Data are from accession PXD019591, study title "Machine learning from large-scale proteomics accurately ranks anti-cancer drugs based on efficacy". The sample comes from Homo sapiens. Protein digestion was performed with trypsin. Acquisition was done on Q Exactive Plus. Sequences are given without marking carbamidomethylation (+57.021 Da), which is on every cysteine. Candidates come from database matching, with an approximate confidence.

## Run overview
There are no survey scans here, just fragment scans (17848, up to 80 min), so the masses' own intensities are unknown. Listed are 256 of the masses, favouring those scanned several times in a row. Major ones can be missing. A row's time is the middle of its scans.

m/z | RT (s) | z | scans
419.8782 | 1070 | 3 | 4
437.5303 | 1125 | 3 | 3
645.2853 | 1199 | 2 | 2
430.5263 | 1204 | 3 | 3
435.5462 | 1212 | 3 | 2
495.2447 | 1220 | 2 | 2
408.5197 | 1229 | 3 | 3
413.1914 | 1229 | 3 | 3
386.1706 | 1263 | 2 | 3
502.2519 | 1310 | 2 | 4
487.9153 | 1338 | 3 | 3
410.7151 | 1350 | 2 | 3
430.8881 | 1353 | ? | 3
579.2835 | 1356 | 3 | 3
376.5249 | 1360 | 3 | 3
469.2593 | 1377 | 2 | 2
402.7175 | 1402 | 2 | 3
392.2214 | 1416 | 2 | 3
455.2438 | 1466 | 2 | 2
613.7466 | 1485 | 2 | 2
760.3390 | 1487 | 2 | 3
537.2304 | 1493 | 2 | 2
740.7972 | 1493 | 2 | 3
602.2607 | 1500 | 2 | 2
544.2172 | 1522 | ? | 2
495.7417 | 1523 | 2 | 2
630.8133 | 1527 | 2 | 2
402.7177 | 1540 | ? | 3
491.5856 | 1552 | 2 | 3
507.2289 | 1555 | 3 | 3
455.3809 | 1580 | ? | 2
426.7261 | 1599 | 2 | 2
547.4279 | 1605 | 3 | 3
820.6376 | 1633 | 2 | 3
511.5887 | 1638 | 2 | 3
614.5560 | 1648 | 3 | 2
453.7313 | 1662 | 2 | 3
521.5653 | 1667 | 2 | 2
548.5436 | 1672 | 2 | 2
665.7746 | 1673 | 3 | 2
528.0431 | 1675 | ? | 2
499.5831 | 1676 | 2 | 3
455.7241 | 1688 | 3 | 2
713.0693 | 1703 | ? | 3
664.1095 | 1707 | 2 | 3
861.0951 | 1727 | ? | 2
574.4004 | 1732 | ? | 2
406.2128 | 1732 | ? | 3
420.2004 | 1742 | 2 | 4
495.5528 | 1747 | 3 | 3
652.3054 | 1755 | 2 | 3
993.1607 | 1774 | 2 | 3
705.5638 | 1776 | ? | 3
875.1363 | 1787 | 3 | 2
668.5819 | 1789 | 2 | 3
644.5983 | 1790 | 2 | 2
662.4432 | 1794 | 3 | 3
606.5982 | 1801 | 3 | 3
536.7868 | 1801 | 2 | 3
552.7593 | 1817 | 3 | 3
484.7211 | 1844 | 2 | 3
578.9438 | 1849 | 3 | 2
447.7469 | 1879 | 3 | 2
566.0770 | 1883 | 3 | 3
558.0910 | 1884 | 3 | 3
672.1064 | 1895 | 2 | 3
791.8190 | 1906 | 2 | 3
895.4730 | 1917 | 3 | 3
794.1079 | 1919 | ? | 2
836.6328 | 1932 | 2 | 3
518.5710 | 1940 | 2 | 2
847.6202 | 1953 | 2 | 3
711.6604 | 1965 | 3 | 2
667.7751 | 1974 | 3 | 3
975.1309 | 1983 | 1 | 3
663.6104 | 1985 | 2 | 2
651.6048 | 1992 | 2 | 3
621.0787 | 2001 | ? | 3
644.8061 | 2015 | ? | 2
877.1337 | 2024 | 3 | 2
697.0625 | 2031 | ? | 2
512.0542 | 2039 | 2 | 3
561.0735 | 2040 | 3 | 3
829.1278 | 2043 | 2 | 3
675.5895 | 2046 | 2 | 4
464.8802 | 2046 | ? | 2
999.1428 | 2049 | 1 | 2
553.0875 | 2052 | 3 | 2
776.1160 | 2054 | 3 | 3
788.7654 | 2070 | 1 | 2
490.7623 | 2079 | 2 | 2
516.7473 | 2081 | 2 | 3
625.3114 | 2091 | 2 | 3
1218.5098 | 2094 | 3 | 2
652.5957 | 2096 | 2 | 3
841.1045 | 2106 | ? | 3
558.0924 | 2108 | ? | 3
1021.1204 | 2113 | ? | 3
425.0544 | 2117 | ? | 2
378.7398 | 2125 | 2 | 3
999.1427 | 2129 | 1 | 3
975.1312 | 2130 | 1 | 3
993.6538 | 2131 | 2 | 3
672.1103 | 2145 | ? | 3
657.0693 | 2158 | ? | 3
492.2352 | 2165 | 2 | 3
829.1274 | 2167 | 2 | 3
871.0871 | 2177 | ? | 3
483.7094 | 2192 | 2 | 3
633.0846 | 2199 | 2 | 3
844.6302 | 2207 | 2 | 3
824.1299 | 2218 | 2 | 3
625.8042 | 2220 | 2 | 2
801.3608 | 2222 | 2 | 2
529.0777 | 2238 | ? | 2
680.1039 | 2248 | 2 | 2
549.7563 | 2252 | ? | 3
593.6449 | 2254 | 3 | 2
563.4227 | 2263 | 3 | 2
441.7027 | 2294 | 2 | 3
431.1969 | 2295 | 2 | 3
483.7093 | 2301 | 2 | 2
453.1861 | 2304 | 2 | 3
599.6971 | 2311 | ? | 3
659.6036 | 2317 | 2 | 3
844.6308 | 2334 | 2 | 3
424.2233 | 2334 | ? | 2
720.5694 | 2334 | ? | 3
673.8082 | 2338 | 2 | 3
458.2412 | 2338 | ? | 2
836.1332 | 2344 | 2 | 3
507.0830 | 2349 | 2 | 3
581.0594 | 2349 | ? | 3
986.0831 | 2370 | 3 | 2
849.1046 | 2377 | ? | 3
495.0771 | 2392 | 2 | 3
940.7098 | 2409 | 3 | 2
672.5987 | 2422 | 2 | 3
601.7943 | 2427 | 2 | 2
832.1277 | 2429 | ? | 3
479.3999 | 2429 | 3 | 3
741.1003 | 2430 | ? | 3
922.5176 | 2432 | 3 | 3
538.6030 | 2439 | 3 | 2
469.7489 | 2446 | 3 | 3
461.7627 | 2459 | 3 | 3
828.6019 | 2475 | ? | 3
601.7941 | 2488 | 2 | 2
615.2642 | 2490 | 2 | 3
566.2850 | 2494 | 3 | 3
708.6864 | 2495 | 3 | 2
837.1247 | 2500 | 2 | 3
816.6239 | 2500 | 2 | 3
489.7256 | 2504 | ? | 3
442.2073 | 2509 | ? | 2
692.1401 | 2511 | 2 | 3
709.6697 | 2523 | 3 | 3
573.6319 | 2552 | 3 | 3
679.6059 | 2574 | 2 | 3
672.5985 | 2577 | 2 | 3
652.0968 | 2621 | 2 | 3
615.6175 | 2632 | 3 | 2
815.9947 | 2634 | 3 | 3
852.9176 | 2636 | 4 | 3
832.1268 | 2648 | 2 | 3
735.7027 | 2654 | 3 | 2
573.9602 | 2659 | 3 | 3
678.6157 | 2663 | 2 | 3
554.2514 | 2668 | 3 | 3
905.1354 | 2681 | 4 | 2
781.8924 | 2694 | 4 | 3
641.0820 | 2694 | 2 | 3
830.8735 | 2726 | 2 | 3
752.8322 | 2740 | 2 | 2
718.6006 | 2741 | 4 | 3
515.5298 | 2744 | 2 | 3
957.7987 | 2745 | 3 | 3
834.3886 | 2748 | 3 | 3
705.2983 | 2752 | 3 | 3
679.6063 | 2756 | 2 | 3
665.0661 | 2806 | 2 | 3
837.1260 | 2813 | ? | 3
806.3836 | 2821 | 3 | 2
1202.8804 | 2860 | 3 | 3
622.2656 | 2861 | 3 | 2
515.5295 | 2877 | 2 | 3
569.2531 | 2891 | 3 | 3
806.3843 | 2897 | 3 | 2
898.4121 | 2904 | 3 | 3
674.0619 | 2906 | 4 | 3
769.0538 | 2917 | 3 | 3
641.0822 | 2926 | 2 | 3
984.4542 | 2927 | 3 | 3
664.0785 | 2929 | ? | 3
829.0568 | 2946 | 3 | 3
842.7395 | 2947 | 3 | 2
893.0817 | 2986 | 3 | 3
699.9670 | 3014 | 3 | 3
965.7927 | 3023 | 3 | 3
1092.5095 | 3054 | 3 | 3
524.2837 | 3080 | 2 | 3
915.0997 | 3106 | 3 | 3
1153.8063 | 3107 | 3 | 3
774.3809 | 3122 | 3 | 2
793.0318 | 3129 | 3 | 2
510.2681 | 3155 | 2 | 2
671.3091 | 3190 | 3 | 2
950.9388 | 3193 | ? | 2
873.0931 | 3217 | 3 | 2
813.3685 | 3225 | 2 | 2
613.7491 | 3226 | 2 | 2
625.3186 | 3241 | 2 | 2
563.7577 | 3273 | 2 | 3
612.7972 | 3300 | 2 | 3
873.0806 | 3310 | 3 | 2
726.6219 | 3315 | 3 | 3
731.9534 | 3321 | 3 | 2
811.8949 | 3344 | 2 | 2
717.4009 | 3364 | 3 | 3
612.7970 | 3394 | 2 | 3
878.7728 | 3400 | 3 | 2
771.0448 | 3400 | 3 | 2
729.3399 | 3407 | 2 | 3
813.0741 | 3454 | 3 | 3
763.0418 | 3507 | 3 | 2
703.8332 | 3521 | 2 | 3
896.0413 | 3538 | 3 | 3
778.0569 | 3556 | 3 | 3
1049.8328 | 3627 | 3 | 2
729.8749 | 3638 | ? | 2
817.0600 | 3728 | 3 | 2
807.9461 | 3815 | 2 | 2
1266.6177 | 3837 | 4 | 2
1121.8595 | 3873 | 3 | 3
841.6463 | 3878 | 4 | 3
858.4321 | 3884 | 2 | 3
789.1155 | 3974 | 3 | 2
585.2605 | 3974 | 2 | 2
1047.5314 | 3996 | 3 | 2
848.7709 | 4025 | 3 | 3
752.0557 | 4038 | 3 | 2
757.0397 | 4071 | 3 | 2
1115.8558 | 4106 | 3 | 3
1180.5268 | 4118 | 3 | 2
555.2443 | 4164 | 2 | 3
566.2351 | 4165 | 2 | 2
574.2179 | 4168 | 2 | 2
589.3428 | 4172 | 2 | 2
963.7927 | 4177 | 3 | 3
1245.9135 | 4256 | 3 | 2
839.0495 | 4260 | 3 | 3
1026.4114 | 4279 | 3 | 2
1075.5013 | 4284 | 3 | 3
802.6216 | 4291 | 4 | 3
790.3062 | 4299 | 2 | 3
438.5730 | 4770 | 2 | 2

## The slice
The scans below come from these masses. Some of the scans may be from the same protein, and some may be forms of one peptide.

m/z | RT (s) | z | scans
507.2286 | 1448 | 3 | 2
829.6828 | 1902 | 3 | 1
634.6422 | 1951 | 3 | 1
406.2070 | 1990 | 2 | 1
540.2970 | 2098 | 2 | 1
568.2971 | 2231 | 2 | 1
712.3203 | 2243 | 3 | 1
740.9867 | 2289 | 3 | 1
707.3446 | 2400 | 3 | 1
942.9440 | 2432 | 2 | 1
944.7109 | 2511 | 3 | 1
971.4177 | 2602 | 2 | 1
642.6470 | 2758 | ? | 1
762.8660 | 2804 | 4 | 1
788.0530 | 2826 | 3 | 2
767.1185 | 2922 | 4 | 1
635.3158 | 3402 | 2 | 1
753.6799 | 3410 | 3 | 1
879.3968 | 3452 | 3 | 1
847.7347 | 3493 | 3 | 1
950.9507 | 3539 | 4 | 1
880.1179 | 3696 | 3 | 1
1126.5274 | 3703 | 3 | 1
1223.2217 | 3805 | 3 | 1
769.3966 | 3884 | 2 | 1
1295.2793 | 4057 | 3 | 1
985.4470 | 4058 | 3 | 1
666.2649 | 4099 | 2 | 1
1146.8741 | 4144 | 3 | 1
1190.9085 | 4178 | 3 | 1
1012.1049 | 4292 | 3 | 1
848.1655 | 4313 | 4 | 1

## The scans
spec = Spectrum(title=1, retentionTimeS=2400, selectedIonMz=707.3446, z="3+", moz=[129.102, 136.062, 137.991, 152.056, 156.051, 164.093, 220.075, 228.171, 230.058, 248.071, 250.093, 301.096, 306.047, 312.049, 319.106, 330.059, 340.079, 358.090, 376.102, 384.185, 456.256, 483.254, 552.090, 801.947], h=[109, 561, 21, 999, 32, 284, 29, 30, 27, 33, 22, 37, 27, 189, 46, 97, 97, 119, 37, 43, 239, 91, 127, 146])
Annotated peaks:
- y(4), 456.256
- b(2) +CS, 248.071
- b(3) +A, 319.106
- y(16)-H3PO4^2+, 801.947
- b(2)-H2O, 230.058
- b(3)-H2O, 301.096
- a(2), 220.075
Top hit: CSATPSAQVKPIVSAS[+79.9663]PPSR - low, 45%; or CSATPSAQVKPIVS[+79.9663]ASPPSR - very low, 15%; or something unlisted - low, 40%
Positional isomers that this scan does not fully resolve.

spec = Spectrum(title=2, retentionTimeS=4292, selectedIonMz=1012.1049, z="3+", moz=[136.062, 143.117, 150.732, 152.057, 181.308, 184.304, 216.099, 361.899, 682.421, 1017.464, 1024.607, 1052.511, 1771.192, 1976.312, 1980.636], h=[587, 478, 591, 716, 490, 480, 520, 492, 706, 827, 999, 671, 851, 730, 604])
Annotated peaks:
- y(6), 682.421
- y(10), 1024.607
- b(2) +SQ, 216.099
Top hit: SQAS[+79.9663]MVINS[+79.9663]DTDDEEEVSAALTLAHLK - very low, 30%; or SQASMVINS[+79.9663]DT[+79.9663]DDEEEVSAALTLAHLK - very low, 15%; or SQAS[+79.9663]MVINSDT[+79.9663]DDEEEVSAALTLAHLK - very low, 10%; or something unlisted - low, 45%
Positional isomers that this scan does not fully resolve.

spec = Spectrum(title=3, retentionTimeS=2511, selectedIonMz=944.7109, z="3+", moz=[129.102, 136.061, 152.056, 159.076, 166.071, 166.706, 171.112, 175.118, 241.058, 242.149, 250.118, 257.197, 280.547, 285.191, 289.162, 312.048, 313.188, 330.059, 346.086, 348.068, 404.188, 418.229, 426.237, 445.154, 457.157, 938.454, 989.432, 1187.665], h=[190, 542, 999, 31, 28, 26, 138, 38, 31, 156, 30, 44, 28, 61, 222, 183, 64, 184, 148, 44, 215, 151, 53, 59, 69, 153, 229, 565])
Annotated peaks:
- y(1) +R, 175.118
- y(2) +N, 289.162
- y(3) +D, 404.188
- y(8), 989.432
- b(2) +VA, 171.112
- b(3) +A, 242.149
- b(4) +A, 313.188
- a(4), 285.191
- int AEDE, 445.154
- int PDED, 457.157
Top hit: VAAAPDEDLDGDDEDDAEDENNIDNR - fairly high, 90%

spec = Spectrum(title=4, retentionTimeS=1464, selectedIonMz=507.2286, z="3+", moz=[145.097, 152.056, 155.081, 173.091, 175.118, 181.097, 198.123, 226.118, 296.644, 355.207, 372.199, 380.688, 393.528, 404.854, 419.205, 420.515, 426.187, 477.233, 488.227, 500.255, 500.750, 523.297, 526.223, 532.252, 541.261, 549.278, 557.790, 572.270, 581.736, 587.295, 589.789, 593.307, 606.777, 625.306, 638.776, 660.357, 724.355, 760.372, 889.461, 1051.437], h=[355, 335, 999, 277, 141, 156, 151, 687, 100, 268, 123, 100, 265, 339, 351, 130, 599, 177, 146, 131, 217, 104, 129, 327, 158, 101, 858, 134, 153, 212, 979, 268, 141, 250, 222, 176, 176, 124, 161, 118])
Annotated peaks:
- y(1) +R, 175.118
- y(3) +PM[+15.9949], 419.205
- y(8), 1051.437
- y(8)^2+, 526.223
- y(10)^2+ +PQ, 638.776
- y(10)^3+, 426.187
- b(2) +AT, 173.091
- y(3)-CH4SO, 355.207
- y(4)-H3PO4, 488.227
- y(5)-H3PO4, 587.295
- y(6)-H3PO4, 724.355
- y(8)-H3PO4^2+, 477.233
- y(9)-H3PO4^2+, 541.261
- y(9)-NH3^2+, 581.736
- y(10)-H3PO4^2+, 589.789
- y(10)-CH4SO^2+, 606.777
- y(11)-H3PO4^2+, 625.306
- b(2)-H2O, 155.081
- b(3)-H2O, 226.118
- a(2), 145.097
Top hit: ATAPQTQHVS[+79.9663]PM[+15.9949]R - high, 99%

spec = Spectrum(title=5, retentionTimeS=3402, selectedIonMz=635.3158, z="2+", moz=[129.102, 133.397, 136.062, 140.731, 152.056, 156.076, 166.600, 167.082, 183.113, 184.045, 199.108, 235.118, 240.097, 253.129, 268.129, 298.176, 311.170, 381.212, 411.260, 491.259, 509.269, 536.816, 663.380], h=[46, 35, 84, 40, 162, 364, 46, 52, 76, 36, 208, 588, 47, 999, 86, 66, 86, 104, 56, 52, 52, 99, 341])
Annotated peaks: no ion series assigned
Top hit: unknown

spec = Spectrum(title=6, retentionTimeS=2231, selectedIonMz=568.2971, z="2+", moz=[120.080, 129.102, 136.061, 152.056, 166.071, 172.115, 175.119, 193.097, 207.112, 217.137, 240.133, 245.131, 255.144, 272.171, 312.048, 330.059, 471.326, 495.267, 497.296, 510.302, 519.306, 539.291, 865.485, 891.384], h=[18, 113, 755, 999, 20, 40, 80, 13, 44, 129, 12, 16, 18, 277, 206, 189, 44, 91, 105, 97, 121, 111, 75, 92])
Annotated peaks:
- y(1) +R, 175.119
- y(2) +P, 272.171
- y(5)-H3PO4, 539.291
- b(3)-H2O, 255.144
- p-H3PO4^2+, 519.306
Top hit: KGSLLPTS[+79.9663]PR - medium, 65%; or KGS[+79.9663]LLPTSPR - very low, 10%; or KGSLLPT[+79.9663]SPR - very low, 10%
Positional isomers that this scan does not fully resolve.

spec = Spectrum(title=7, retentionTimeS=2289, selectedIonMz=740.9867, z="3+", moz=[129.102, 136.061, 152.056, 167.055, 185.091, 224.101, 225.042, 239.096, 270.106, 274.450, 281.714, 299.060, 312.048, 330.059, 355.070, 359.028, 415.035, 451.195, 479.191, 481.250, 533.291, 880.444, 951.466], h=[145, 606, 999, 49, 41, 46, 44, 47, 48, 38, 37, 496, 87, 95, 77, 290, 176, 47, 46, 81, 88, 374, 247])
Annotated peaks:
- y(5), 533.291
- y(8) +PYS, 880.444
- y(9) +A, 951.466
- b(3) +DGP, 270.106
- y(1)-H2O, 129.102
Top hit: DGPSS[+79.9663]APAT[+79.9663]PTKAPYSPTTSK - very low, 20%; or DGPS[+79.9663]SAPAT[+79.9663]PTKAPYSPTTSK - very low, 20%; or DGPSSAPAT[+79.9663]PT[+79.9663]KAPYSPTTSK - very low, 5%; or something unlisted - low, 55%
Positional isomers that this scan does not fully resolve.

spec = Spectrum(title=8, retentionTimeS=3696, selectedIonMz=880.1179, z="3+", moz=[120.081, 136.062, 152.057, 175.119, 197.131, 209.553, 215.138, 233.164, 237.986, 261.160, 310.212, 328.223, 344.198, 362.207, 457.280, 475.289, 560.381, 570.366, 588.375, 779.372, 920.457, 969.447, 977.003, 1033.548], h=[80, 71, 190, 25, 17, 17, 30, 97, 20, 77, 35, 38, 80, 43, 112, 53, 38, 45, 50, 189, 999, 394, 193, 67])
Annotated peaks:
- y(1) +R, 175.119
- y(7), 779.372
- y(19)^2+, 969.447
- b(2) +FI, 261.160
- b(3) +T, 362.207
- b(4) +L, 475.289
- b(5) +L, 588.375
- y(19)-H3PO4^2+, 920.457
- y(20)-H3PO4^2+, 977.003
- y(21)-H3PO4^2+, 1033.548
- b(3)-H2O, 344.198
- b(4)-H2O, 457.280
- b(5)-H2O, 570.366
- a(2), 233.164
- a(5), 560.381
- int IT, 215.138
- int ITL-H2O, 310.212
- int ITL, 328.223
- imm F, 120.081
Top hit: FITLLLPGGAQTAVRPGS[+79.9663]PSTSTMR - medium, 80%; or FITLLLPGGAQT[+79.9663]AVRPGSPSTSTMR - very low, 5%
Positional isomers that this scan does not fully resolve.

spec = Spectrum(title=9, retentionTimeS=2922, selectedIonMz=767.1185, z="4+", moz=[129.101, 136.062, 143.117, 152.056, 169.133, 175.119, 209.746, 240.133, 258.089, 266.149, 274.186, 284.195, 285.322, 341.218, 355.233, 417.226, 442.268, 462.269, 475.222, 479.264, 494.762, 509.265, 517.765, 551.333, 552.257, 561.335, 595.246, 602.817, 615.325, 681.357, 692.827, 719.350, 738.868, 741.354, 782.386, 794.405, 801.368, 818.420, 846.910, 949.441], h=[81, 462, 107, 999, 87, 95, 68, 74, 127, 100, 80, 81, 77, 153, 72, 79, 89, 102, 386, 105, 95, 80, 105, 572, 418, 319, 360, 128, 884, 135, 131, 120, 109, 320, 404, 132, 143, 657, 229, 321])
Annotated peaks:
- y(1) +R, 175.119
- y(2) +V, 274.186
- y(5) +PPM[+15.9949], 615.325
- b(3) +LGI, 284.195
- b(4) +A, 355.233
- b(12)^2+, 602.817
- y(9)-H3PO4^2+, 517.765
- y(12)-H3PO4^2+, 681.357
- y(13)-H3PO4^2+, 738.868
- y(14)-H3PO4^2+, 782.386
- y(15)-H3PO4^2+, 846.910
- a(2), 143.117
- int GIAV, 341.218
Top hit: LGIAVIHGEAQDAESDLVDGRHS[+79.9663]PPM[+15.9949]VR - fairly high, 90%

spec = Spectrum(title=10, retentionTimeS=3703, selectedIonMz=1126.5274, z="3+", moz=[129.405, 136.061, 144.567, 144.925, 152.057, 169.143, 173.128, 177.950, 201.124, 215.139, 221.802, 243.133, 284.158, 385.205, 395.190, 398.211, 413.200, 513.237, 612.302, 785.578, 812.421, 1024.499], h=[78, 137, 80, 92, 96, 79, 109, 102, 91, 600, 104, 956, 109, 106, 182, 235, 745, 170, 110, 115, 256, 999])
Annotated peaks:
- y(3) +HNK, 398.211
- y(4) +D, 513.237
- y(5) +V, 612.302
- y(7) +SL, 812.421
- y(9) +PD, 1024.499
- b(2) +IE, 243.133
- b(4)-H2O, 413.200
- a(2), 215.139
Top hit: IETSIGQSTVIIDLTEDS[+79.9663]NEQPDSLVDHNK - very low, 15%; or IETSIGQS[+79.9663]TVIIDLTEDSNEQPDSLVDHNK - very low, 10%; or IETS[+79.9663]IGQSTVIIDLTEDSNEQPDSLVDHNK - very low, 10%; or IETSIGQSTVIIDLT[+79.9663]EDSNEQPDSLVDHNK - very low, 10%; or something unlisted - low, 55%
Positional isomers that this scan does not fully resolve.

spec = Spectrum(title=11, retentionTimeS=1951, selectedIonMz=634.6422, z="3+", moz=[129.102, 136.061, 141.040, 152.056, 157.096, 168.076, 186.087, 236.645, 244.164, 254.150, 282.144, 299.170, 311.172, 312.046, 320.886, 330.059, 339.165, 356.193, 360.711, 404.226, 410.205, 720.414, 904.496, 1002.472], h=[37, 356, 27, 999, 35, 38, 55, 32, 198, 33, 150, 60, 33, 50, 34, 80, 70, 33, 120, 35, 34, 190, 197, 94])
Annotated peaks:
- y(2) +PK, 244.164
- y(9), 1002.472
- b(2) +QG, 186.087
- b(3) +L, 299.170
- b(4) +G, 356.193
- y(1)-H2O, 129.102
- y(3)-H3PO4^2+, 157.096
- y(7)-H3PO4, 720.414
- y(7)-H3PO4^2+, 360.711
- y(8)-H3PO4^2+, 404.226
- y(9)-H3PO4, 904.496
- b(2)-H2O, 168.076
- b(3)-NH3, 282.144
- b(4)-NH3, 339.165
Top hit: QGLGPASTTSPSPGPRS[+79.9663]PK - fairly high, 85%; or something unlisted - very low, 15%

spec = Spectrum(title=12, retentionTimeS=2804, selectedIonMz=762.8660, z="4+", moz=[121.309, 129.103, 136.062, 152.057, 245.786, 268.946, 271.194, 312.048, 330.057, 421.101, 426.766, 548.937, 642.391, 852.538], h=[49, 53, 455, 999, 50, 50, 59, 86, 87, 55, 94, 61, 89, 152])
Annotated peaks:
- y(5), 642.391
- y(7) +PL, 852.538
- y(7)^2+, 426.766
- y(1)-H2O, 129.103
Top hit: SRSVMTGEQMAAFHPSST[+79.9663]PNPLERPIK - very low, 15%; or S[+79.9663]RSVMTGEQMAAFHPSSTPNPLERPIK - very low, 10%; or SRS[+79.9663]VMTGEQMAAFHPSSTPNPLERPIK - very low, 10%; or SRSVMTGEQMAAFHPS[+79.9663]STPNPLERPIK - very low, 10%; or something unlisted - low, 55%
Positional isomers that this scan does not fully resolve.

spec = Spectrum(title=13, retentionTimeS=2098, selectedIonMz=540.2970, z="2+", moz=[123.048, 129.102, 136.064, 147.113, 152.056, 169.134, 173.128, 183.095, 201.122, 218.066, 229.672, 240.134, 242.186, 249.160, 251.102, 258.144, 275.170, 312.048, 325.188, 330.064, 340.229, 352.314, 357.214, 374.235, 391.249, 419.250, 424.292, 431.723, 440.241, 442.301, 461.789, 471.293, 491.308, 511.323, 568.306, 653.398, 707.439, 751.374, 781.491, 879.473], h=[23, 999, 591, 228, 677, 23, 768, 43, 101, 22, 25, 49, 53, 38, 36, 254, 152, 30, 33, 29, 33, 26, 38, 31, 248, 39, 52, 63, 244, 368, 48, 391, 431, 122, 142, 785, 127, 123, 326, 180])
Annotated peaks:
- y(1) +K, 147.113
- y(2) +Q, 275.170
- y(3) +V, 374.235
- y(4) +P, 471.293
- y(6) +LS[+79.9663], 751.374
- y(7) +K, 879.473
- y(7)^2+, 440.241
- b(2) +SL, 201.122
- b(4) +KL, 442.301
- y(1)-H2O, 129.102
- y(2)-NH3, 258.144
- y(3)-NH3, 357.214
- y(6)-H3PO4, 653.398
- y(7)-H3PO4, 781.491
- y(7)-H3PO4^2+, 391.249
- y(7)-NH3^2+, 431.723
- b(4)-H2O, 424.292
- b(5)-H3PO4, 511.323
- b(7)-H3PO4, 707.439
- a(2), 173.128
- p-H3PO4^2+, 491.308
- int LK, 242.186
- int PVQ, 325.188
Top hit: SLKLS[+79.9663]PVQK - high, 99%

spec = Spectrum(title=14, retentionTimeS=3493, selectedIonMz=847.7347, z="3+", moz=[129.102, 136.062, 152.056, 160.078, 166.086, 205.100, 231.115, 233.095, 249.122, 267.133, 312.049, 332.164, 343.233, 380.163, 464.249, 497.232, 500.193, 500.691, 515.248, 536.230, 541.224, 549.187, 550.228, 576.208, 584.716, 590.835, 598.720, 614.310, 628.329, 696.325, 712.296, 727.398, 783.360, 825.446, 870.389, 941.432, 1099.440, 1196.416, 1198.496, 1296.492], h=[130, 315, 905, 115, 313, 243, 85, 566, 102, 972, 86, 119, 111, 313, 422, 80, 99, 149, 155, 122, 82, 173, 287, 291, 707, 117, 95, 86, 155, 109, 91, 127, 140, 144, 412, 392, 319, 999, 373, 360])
Annotated peaks:
- y(3) +PVK, 343.233
- y(6) +VSS[+79.9663], 696.325
- y(7) +S, 783.360
- y(8) +S, 870.389
- y(9) +A, 941.432
- b(5), 515.248
- b(6) +L, 628.329
- b(7) +V, 727.398
- y(1)-H2O, 129.102
- b(5)-H2O, 497.232
Top hit: TDQGILVTNQDACALASSVSS[+79.9663]PVK - medium, 65%; or TDQGILVTNQDACALASSVS[+79.9663]SPVK - very low, 20%; or something unlisted - very low, 15%
Positional isomers that this scan does not fully resolve.

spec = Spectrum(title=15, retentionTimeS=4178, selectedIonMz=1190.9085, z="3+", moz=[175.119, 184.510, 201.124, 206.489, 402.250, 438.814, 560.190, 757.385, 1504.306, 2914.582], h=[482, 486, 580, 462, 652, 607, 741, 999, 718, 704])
Annotated peaks:
- y(1) +R, 175.119
- y(4) +GAV, 402.250
- y(7) +PEE, 757.385
- b(2) +LS, 201.124
Top hit: LSLSPALQDALHTFPQLQVEQSGEGS[+79.9663]PEEGAVR - low, 40%; or LSLSPALQDALHTFPQLQVEQS[+79.9663]GEGSPEEGAVR - very low, 10%; or LSLS[+79.9663]PALQDALHTFPQLQVEQSGEGSPEEGAVR - very low, 10%; or something unlisted - low, 40%
Positional isomers that this scan does not fully resolve.

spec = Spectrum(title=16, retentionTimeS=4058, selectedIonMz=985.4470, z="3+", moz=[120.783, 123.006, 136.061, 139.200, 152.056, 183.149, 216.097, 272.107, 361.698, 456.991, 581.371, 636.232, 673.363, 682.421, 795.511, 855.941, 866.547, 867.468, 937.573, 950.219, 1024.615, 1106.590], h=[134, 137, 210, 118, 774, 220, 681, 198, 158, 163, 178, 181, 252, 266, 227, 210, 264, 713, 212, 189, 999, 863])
Annotated peaks:
- y(5), 581.371
- y(6) +T, 682.421
- y(7) +L, 795.511
- y(8) +A, 866.547
- y(9) +A, 937.573
- y(10) +S, 1024.615
- b(2) +SQ, 216.097
Top hit: SQAS[+79.9663]MVINSDTDDEEEVSAALTLAHLK - low, 40%; or SQASMVINS[+79.9663]DTDDEEEVSAALTLAHLK - very low, 30%; or SQASMVINSDT[+79.9663]DDEEEVSAALTLAHLK - very low, 15%
Positional isomers that this scan does not fully resolve.

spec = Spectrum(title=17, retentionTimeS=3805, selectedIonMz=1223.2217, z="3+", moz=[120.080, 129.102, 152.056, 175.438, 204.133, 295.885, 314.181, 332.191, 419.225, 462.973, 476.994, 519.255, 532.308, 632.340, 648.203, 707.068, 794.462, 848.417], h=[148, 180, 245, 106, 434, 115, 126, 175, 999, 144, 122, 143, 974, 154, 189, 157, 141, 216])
Annotated peaks:
- y(2) +GK, 204.133
- y(3) +Q, 332.191
- y(4) +S, 419.225
- y(5) +L, 532.308
- b(4), 519.255
- b(5) +L, 632.340
- b(7) +SE, 848.417
- y(1)-H2O, 129.102
- y(3)-H2O, 314.181
- imm F, 120.080
Top hit: KFQDLSEGSSISQLSFAEDIS[+79.9663]ADEDDQILSQGK - very low, 15%; or KFQDLSEGSSIS[+79.9663]QLSFAEDISADEDDQILSQGK - very low, 10%; or KFQDLSEGSSISQLS[+79.9663]FAEDISADEDDQILSQGK - very low, 10%; or KFQDLSEGSS[+79.9663]ISQLSFAEDISADEDDQILSQGK - very low, 10%; or something unlisted - low, 55%
Positional isomers that this scan does not fully resolve.

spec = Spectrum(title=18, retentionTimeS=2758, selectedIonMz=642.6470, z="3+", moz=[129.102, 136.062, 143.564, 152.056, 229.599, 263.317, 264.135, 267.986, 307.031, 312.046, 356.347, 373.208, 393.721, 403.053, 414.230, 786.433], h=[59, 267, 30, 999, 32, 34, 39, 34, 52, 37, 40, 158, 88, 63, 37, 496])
Annotated peaks:
- y(3) +PEK, 373.208
- y(7), 786.433
- y(7)^2+, 393.721
- y(1)-H2O, 129.102
Top hit: T[+79.9663]PLSQSM[+15.9949]SVLPTSKPEK - very low, 25%; or TPLSQSM[+15.9949]S[+79.9663]VLPTSKPEK - very low, 15%; or TPLS[+79.9663]QSM[+15.9949]SVLPTSKPEK - very low, 10%; or TPLSQS[+79.9663]M[+15.9949]SVLPTSKPEK - very low, 10%; or something unlisted - low, 40%
Positional isomers that this scan does not fully resolve.

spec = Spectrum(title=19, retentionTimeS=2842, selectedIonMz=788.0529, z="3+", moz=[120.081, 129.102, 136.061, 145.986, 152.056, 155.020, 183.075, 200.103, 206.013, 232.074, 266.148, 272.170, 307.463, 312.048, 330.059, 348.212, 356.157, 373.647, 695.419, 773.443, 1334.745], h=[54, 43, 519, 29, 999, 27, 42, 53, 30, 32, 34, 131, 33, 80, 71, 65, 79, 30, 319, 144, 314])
Annotated peaks:
- y(2) +PR, 272.170
- y(6), 695.419
- y(6)^2+, 348.212
- y(12), 1334.745
- b(2) +AQ, 200.103
- b(2)-NH3, 183.075
- b(4)-H3PO4, 356.157
- imm F, 120.081
Top hit: AQSS[+79.9663]PASATFPVSVQEPPTKPR - low, 40%; or AQS[+79.9663]SPASATFPVSVQEPPTKPR - very low, 10%; or AQSSPAS[+79.9663]ATFPVSVQEPPTKPR - very low, 5%; or something unlisted - low, 45%
Positional isomers that this scan does not fully resolve.

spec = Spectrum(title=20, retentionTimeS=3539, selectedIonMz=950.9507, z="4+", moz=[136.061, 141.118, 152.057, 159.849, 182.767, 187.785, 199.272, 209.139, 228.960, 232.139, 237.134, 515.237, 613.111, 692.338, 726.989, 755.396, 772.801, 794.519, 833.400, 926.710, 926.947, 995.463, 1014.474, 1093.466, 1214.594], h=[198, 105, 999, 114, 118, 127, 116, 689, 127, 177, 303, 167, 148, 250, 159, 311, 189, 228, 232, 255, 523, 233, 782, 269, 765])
Annotated peaks:
- y(2) +GR, 232.139
- y(6), 755.396
- y(9) +SGD, 1014.474
- y(11) +SL, 1214.594
- b(2) +HV, 237.134
- a(2), 209.139
Top hit: HVGDLGNVTADKDGVADVS[+79.9663]IEDSVISLSGDHCIIGR - very low, 25%; or HVGDLGNVTADKDGVADVSIEDS[+79.9663]VISLSGDHCIIGR - very low, 20%; or HVGDLGNVT[+79.9663]ADKDGVADVSIEDSVISLSGDHCIIGR - very low, 15%; or something unlisted - low, 40%
Positional isomers that this scan does not fully resolve.

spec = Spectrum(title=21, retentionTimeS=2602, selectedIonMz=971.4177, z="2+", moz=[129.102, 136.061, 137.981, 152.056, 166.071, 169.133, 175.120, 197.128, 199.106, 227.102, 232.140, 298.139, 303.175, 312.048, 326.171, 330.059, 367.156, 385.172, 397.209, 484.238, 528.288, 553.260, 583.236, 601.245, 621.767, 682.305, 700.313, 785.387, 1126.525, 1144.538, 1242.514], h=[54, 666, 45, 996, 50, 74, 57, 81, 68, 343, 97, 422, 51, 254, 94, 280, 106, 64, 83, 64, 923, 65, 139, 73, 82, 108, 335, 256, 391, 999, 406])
Annotated peaks:
- y(1) +R, 175.120
- y(2) +G, 232.140
- y(3) +A, 303.175
- y(5) +PQ, 528.288
- y(11), 1242.514
- y(11)^2+, 621.767
- b(2) +VP, 197.128
- b(3) +E, 326.171
- b(4) +A, 397.209
- b(5) +S, 484.238
- b(7) +SE, 700.313
- y(8)-H3PO4, 785.387
- y(11)-H3PO4, 1144.538
- b(6)-H2O, 553.260
- b(7)-H2O, 682.305
- a(2), 169.133
- int PE-CO, 199.106
- int PE, 227.102
- int PEA, 298.139
- int PEAS, 385.172
- int PEASSE, 601.245
Top hit: VPEASSEPFDTSS[+79.9663]PQAGR - medium, 70%; or VPEASSEPFDTS[+79.9663]SPQAGR - very low, 15%; or VPEASSEPFDT[+79.9663]SSPQAGR - very low, 15%
Positional isomers that this scan does not fully resolve.

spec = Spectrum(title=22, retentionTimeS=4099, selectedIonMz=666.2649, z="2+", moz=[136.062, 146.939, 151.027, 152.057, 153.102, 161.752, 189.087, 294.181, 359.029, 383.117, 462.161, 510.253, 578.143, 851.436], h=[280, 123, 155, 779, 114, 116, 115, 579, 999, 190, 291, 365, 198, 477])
Annotated peaks:
- y(2) +FK, 294.181
- y(4) +SE, 510.253
- y(7) +PML, 851.436
- b(5), 578.143
- b(4)-H3PO4, 383.117
Top hit: [-17.0265]-QSS[+79.9663]DPMLSEFK - low, 55%; or [-17.0265]-QS[+79.9663]SDPMLSEFK - very low, 35%
Positional isomers that this scan does not fully resolve.

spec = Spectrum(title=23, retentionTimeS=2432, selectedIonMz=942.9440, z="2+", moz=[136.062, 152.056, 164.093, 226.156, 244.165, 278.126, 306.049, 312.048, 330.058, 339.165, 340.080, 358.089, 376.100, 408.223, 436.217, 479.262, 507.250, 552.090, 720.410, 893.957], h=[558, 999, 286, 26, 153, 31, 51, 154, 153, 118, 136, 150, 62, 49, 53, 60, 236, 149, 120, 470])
Annotated peaks:
- y(2) +PK, 244.165
- b(4), 339.165
- b(5) +P, 436.217
- b(6) +A, 507.250
- y(2)-H2O, 226.156
- y(7)-H3PO4, 720.410
- a(5), 408.223
- a(6), 479.262
- p-H3PO4^2+, 893.957
Top hit: [-17.0265]-QGLGPASTTSPSPGPRS[+79.9663]PK - medium, 80%; or something unlisted - very low, 20%

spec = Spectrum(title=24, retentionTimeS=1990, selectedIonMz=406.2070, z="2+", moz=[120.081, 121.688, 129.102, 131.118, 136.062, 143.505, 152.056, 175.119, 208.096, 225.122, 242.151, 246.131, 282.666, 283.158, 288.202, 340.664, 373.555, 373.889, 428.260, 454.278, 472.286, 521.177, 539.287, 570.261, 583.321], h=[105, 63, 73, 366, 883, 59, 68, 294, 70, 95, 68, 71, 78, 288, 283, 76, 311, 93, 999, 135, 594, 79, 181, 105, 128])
Annotated peaks:
- y(1) +R, 175.119
- y(2) +L, 288.202
- y(4) +T[+79.9663]T, 570.261
- b(3) +ALG, 242.151
- y(4)-H3PO4, 472.286
Top hit: ALGT[+79.9663]TLR - low, 40%; or ALGT[+79.9663]TIR - low, 40%; or ALGTT[+79.9663]LR - very low, 15%

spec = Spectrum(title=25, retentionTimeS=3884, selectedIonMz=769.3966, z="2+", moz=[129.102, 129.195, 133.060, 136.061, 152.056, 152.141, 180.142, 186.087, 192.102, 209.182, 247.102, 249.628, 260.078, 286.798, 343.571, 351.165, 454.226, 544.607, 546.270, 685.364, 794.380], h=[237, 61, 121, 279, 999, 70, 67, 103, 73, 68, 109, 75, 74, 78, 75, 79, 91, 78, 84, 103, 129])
Annotated peaks: no ion series assigned
Top hit: unassigned

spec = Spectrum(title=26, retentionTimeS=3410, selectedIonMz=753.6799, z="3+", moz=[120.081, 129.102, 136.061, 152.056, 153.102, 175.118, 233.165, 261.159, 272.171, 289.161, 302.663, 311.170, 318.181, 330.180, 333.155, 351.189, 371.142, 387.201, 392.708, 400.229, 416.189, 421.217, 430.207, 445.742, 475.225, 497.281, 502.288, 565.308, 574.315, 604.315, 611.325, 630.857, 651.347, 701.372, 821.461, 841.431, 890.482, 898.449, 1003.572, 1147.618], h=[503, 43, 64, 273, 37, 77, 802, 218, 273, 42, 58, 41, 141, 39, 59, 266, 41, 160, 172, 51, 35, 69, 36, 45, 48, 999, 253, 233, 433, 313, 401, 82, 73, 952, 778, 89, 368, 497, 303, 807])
Annotated peaks:
- y(1) +R, 175.118
- y(2) +N, 289.161
- y(5) +PAF, 604.315
- y(5)^2+, 302.663
- y(6) +P, 701.372
- y(6)^2+, 351.189
- b(3) +FGQ, 333.155
- b(5) +AA, 475.225
- y(7)-H3PO4^2+, 392.708
- y(8)-H3PO4, 841.431
- y(8)-H3PO4^2+, 421.217
- y(9)-H3PO4, 898.449
- int PAFN, 430.207
- imm F, 120.081
Top hit: FGQAATM[+15.9949]EGIGAIGGT[+79.9663]PPAFNR - fairly high, 90%

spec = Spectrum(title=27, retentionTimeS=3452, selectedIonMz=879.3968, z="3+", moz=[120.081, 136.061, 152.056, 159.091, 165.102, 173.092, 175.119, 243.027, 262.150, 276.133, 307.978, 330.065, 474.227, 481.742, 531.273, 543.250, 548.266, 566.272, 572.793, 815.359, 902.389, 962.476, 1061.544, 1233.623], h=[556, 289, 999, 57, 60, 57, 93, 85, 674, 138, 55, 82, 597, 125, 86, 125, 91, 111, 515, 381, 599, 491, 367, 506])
Annotated peaks:
- y(1) +R, 175.119
- y(2) +S, 262.150
- y(4) +PD, 474.227
- b(5), 566.272
- b(9), 962.476
- b(9)^2+, 481.742
- b(10) +V, 1061.544
- b(10)^2+, 531.273
- b(12) +TA, 1233.623
- y(5)-H3PO4, 543.250
- y(8)-H3PO4, 815.359
- y(9)-H3PO4, 902.389
- b(5)-H2O, 548.266
- b(11)-H2O^2+, 572.793
- int TA, 173.092
- int FQ, 276.133
- imm F, 120.081
Top hit: SPLMHPDALVTAFQQSGSQS[+79.9663]PDSR - fairly high, 85%; or something unlisted - very low, 15%

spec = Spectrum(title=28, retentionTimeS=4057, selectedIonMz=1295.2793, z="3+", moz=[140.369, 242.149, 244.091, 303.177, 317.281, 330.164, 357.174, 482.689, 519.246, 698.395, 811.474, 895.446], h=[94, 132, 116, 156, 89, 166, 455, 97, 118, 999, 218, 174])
Annotated peaks:
- y(3) +AGR, 303.177
- y(7), 698.395
- y(8) +L, 811.474
- y(17)^2+, 895.446
- b(2) +LQ, 242.149
- b(3) +D, 357.174
- int QD, 244.091
- int ISE, 330.164
Top hit: LQDISELLATGAGLSES[+79.9663]EAEPDGDHNITELPQAVAGR - very low, 20%; or LQDISELLATGAGLS[+79.9663]ESEAEPDGDHNITELPQAVAGR - very low, 20%; or LQDIS[+79.9663]ELLATGAGLSESEAEPDGDHNITELPQAVAGR - very low, 10%; or LQDISELLAT[+79.9663]GAGLSESEAEPDGDHNITELPQAVAGR - very low, 10%; or something unlisted - low, 40%
Positional isomers that this scan does not fully resolve.

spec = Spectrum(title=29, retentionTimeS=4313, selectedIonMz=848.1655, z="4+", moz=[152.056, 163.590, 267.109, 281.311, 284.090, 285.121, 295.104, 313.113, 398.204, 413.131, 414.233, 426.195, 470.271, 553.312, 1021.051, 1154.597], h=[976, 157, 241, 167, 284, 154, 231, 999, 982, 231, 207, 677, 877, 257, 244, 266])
Annotated peaks:
- y(4), 470.271
- b(4), 313.113
- b(5) +L, 426.195
- y(5)-H3PO4, 553.312
- y(10)-H3PO4, 1154.597
- b(4)-H2O, 295.104
- a(4), 285.121
- a(5), 398.204
- int SNVL, 414.233
Top hit: [-17.0265]-QGSGLFSNVLISGHGPGAHPQLPLT[+79.9663]PLT[+79.9663]PTPR - low, 60%; or something unlisted - low, 40%

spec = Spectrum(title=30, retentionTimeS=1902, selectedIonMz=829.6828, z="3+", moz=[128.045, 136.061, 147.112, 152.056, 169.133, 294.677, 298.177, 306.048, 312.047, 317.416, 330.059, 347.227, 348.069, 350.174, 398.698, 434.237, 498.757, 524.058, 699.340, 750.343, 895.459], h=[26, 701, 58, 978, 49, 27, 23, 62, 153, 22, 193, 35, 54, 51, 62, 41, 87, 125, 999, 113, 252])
Annotated peaks:
- y(1) +K, 147.112
- y(3) +TV, 347.227
- y(6) +CNE, 750.343
- b(6), 699.340
- b(6)^2+, 350.174
- b(7)^2+ +P, 398.698
- b(8) +V, 895.459
- b(9)^2+ +T, 498.757
- int PVT, 298.177
Top hit: RPTETNPVTSNS[+79.9663]DEECNETVK - low, 45%; or RPTETNPVTS[+79.9663]NSDEECNETVK - very low, 35%; or RPTETNPVT[+79.9663]SNSDEECNETVK - very low, 5%
Positional isomers that this scan does not fully resolve.

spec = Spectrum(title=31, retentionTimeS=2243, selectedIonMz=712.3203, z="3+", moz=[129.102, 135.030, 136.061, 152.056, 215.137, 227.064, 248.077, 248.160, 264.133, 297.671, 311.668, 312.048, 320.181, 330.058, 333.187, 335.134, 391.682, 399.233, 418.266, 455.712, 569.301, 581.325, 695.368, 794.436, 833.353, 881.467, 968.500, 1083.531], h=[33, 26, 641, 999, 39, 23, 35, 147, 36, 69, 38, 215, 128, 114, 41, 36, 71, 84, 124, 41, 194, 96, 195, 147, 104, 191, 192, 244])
Annotated peaks:
- y(2) +TK, 248.160
- y(4) +GI, 418.266
- y(5) +Y, 581.325
- y(6) +N, 695.368
- y(7) +V, 794.436
- y(8) +S, 881.467
- y(9) +S, 968.500
- y(10) +D, 1083.531
- b(3) +LER, 399.233
- y(1)-H2O, 129.102
- b(5)-H3PO4, 569.301
- a(2), 215.137
- int NYG, 335.134
Top hit: LERTS[+79.9663]PCQDSSVNYGITK - fairly high, 85%; or LERT[+79.9663]SPCQDSSVNYGITK - very low, 15%
Positional isomers that this scan does not fully resolve.

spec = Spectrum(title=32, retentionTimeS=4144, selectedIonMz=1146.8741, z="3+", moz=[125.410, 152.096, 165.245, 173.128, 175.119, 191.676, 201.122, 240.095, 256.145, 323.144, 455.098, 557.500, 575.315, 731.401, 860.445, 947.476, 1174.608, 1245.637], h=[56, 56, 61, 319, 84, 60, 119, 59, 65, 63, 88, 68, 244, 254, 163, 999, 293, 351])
Annotated peaks:
- y(1) +R, 175.119
- y(5), 575.315
- y(7) +GV, 731.401
- y(8) +E, 860.445
- y(9) +S, 947.476
- y(11) +NL, 1174.608
- y(12) +A, 1245.637
- b(2) +SL, 201.122
- a(2), 173.128
- int GAHG, 323.144
Top hit: SLEQYDQVLDGAHGAS[+79.9663]LTDLANLSEGVSLAER - low, 45%; or SLEQYDQVLDGAHGASLT[+79.9663]DLANLSEGVSLAER - very low, 25%; or SLEQY[+79.9663]DQVLDGAHGASLTDLANLSEGVSLAER - very low, 10%; or S[+79.9663]LEQYDQVLDGAHGASLTDLANLSEGVSLAER - very low, 5%
Positional isomers that this scan does not fully resolve.

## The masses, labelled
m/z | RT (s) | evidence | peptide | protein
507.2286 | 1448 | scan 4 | ATAPQTQHVS[+79.9663]PM[+15.9949]R | EEF1D
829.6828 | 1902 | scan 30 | RPTETNPVTSNS[+79.9663]DEECNETVK (site uncertain) | ATRX
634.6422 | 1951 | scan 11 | QGLGPASTTSPSPGPRS[+79.9663]PK | ARHGAP4
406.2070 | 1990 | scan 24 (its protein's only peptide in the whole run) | ALGT[+79.9663]TLR (site uncertain) | NPHS1 (or a close relative) (rests on one peptide)
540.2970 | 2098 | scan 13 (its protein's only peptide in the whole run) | SLKLS[+79.9663]PVQK | RPGR (rests on one peptide)
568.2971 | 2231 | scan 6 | KGSLLPTS[+79.9663]PR (site uncertain) | BRD8 (or a close relative)
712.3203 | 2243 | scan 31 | LERTS[+79.9663]PCQDSSVNYGITK (site uncertain) | ALX1
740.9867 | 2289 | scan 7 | DGPSS[+79.9663]APAT[+79.9663]PTKAPYSPTTSK (only a guess) | VCPIP1, if the peptide is right
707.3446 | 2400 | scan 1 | CSATPSAQVKPIVSAS[+79.9663]PPSR (only a guess) | RBM33, if the peptide is right
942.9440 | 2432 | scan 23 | [-17.0265]-QGLGPASTTSPSPGPRS[+79.9663]PK (uncertain) | ARHGAP4, if the peptide is right
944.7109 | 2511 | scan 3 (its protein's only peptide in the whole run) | VAAAPDEDLDGDDEDDAEDENNIDNR | GON7 (rests on one peptide)
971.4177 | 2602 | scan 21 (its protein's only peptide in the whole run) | VPEASSEPFDTSS[+79.9663]PQAGR (site uncertain) | ZHX3 (rests on one peptide)
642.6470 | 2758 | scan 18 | T[+79.9663]PLSQSM[+15.9949]SVLPTSKPEK (only a guess) | RAB11FIP1, if the peptide is right
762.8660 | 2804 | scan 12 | SRSVMTGEQMAAFHPSST[+79.9663]PNPLERPIK (only a guess) | ARHGAP25, if the peptide is right
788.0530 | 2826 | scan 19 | AQSS[+79.9663]PASATFPVSVQEPPTKPR (only a guess) | HDAC4, if the peptide is right
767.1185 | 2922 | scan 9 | LGIAVIHGEAQDAESDLVDGRHS[+79.9663]PPM[+15.9949]VR | PRPSAP2
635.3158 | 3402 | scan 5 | unknown | -
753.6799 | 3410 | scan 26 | FGQAATM[+15.9949]EGIGAIGGT[+79.9663]PPAFNR | NONO
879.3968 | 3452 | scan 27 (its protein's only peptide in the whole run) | SPLMHPDALVTAFQQSGSQS[+79.9663]PDSR | TBC1D8 (rests on one peptide)
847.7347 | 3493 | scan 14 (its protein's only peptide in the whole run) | TDQGILVTNQDACALASSVSS[+79.9663]PVK (site uncertain) | MGA (rests on one peptide)
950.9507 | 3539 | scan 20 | HVGDLGNVTADKDGVADVS[+79.9663]IEDSVISLSGDHCIIGR (only a guess) | SOD1, if the peptide is right
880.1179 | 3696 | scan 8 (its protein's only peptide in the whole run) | FITLLLPGGAQTAVRPGS[+79.9663]PSTSTMR (site uncertain) | TRRAP (rests on one peptide)
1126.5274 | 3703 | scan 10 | IETSIGQSTVIIDLTEDS[+79.9663]NEQPDSLVDHNK (only a guess) | CHAF1A, if the peptide is right
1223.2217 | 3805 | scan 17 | KFQDLSEGSSISQLSFAEDIS[+79.9663]ADEDDQILSQGK (only a guess) | RRP1B, if the peptide is right
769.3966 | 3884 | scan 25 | unknown | -
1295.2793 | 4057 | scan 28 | LQDISELLATGAGLSES[+79.9663]EAEPDGDHNITELPQAVAGR (only a guess) | PPAN, if the peptide is right
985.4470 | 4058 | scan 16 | SQAS[+79.9663]MVINSDTDDEEEVSAALTLAHLK (site uncertain) | MDC1
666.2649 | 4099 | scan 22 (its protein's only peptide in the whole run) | [-17.0265]-QSS[+79.9663]DPMLSEFK (site uncertain) | ARHGEF1 (rests on one peptide)
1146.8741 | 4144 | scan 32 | SLEQYDQVLDGAHGAS[+79.9663]LTDLANLSEGVSLAER (site uncertain) | EPS15L1
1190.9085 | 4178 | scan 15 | LSLSPALQDALHTFPQLQVEQSGEGS[+79.9663]PEEGAVR (only a guess) | PRR12, if the peptide is right
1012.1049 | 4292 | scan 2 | SQAS[+79.9663]MVINS[+79.9663]DTDDEEEVSAALTLAHLK (only a guess) | MDC1, if the peptide is right
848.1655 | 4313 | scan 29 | [-17.0265]-QGSGLFSNVLISGHGPGAHPQLPLT[+79.9663]PLT[+79.9663]PTPR (uncertain) | TRERF1, if the peptide is right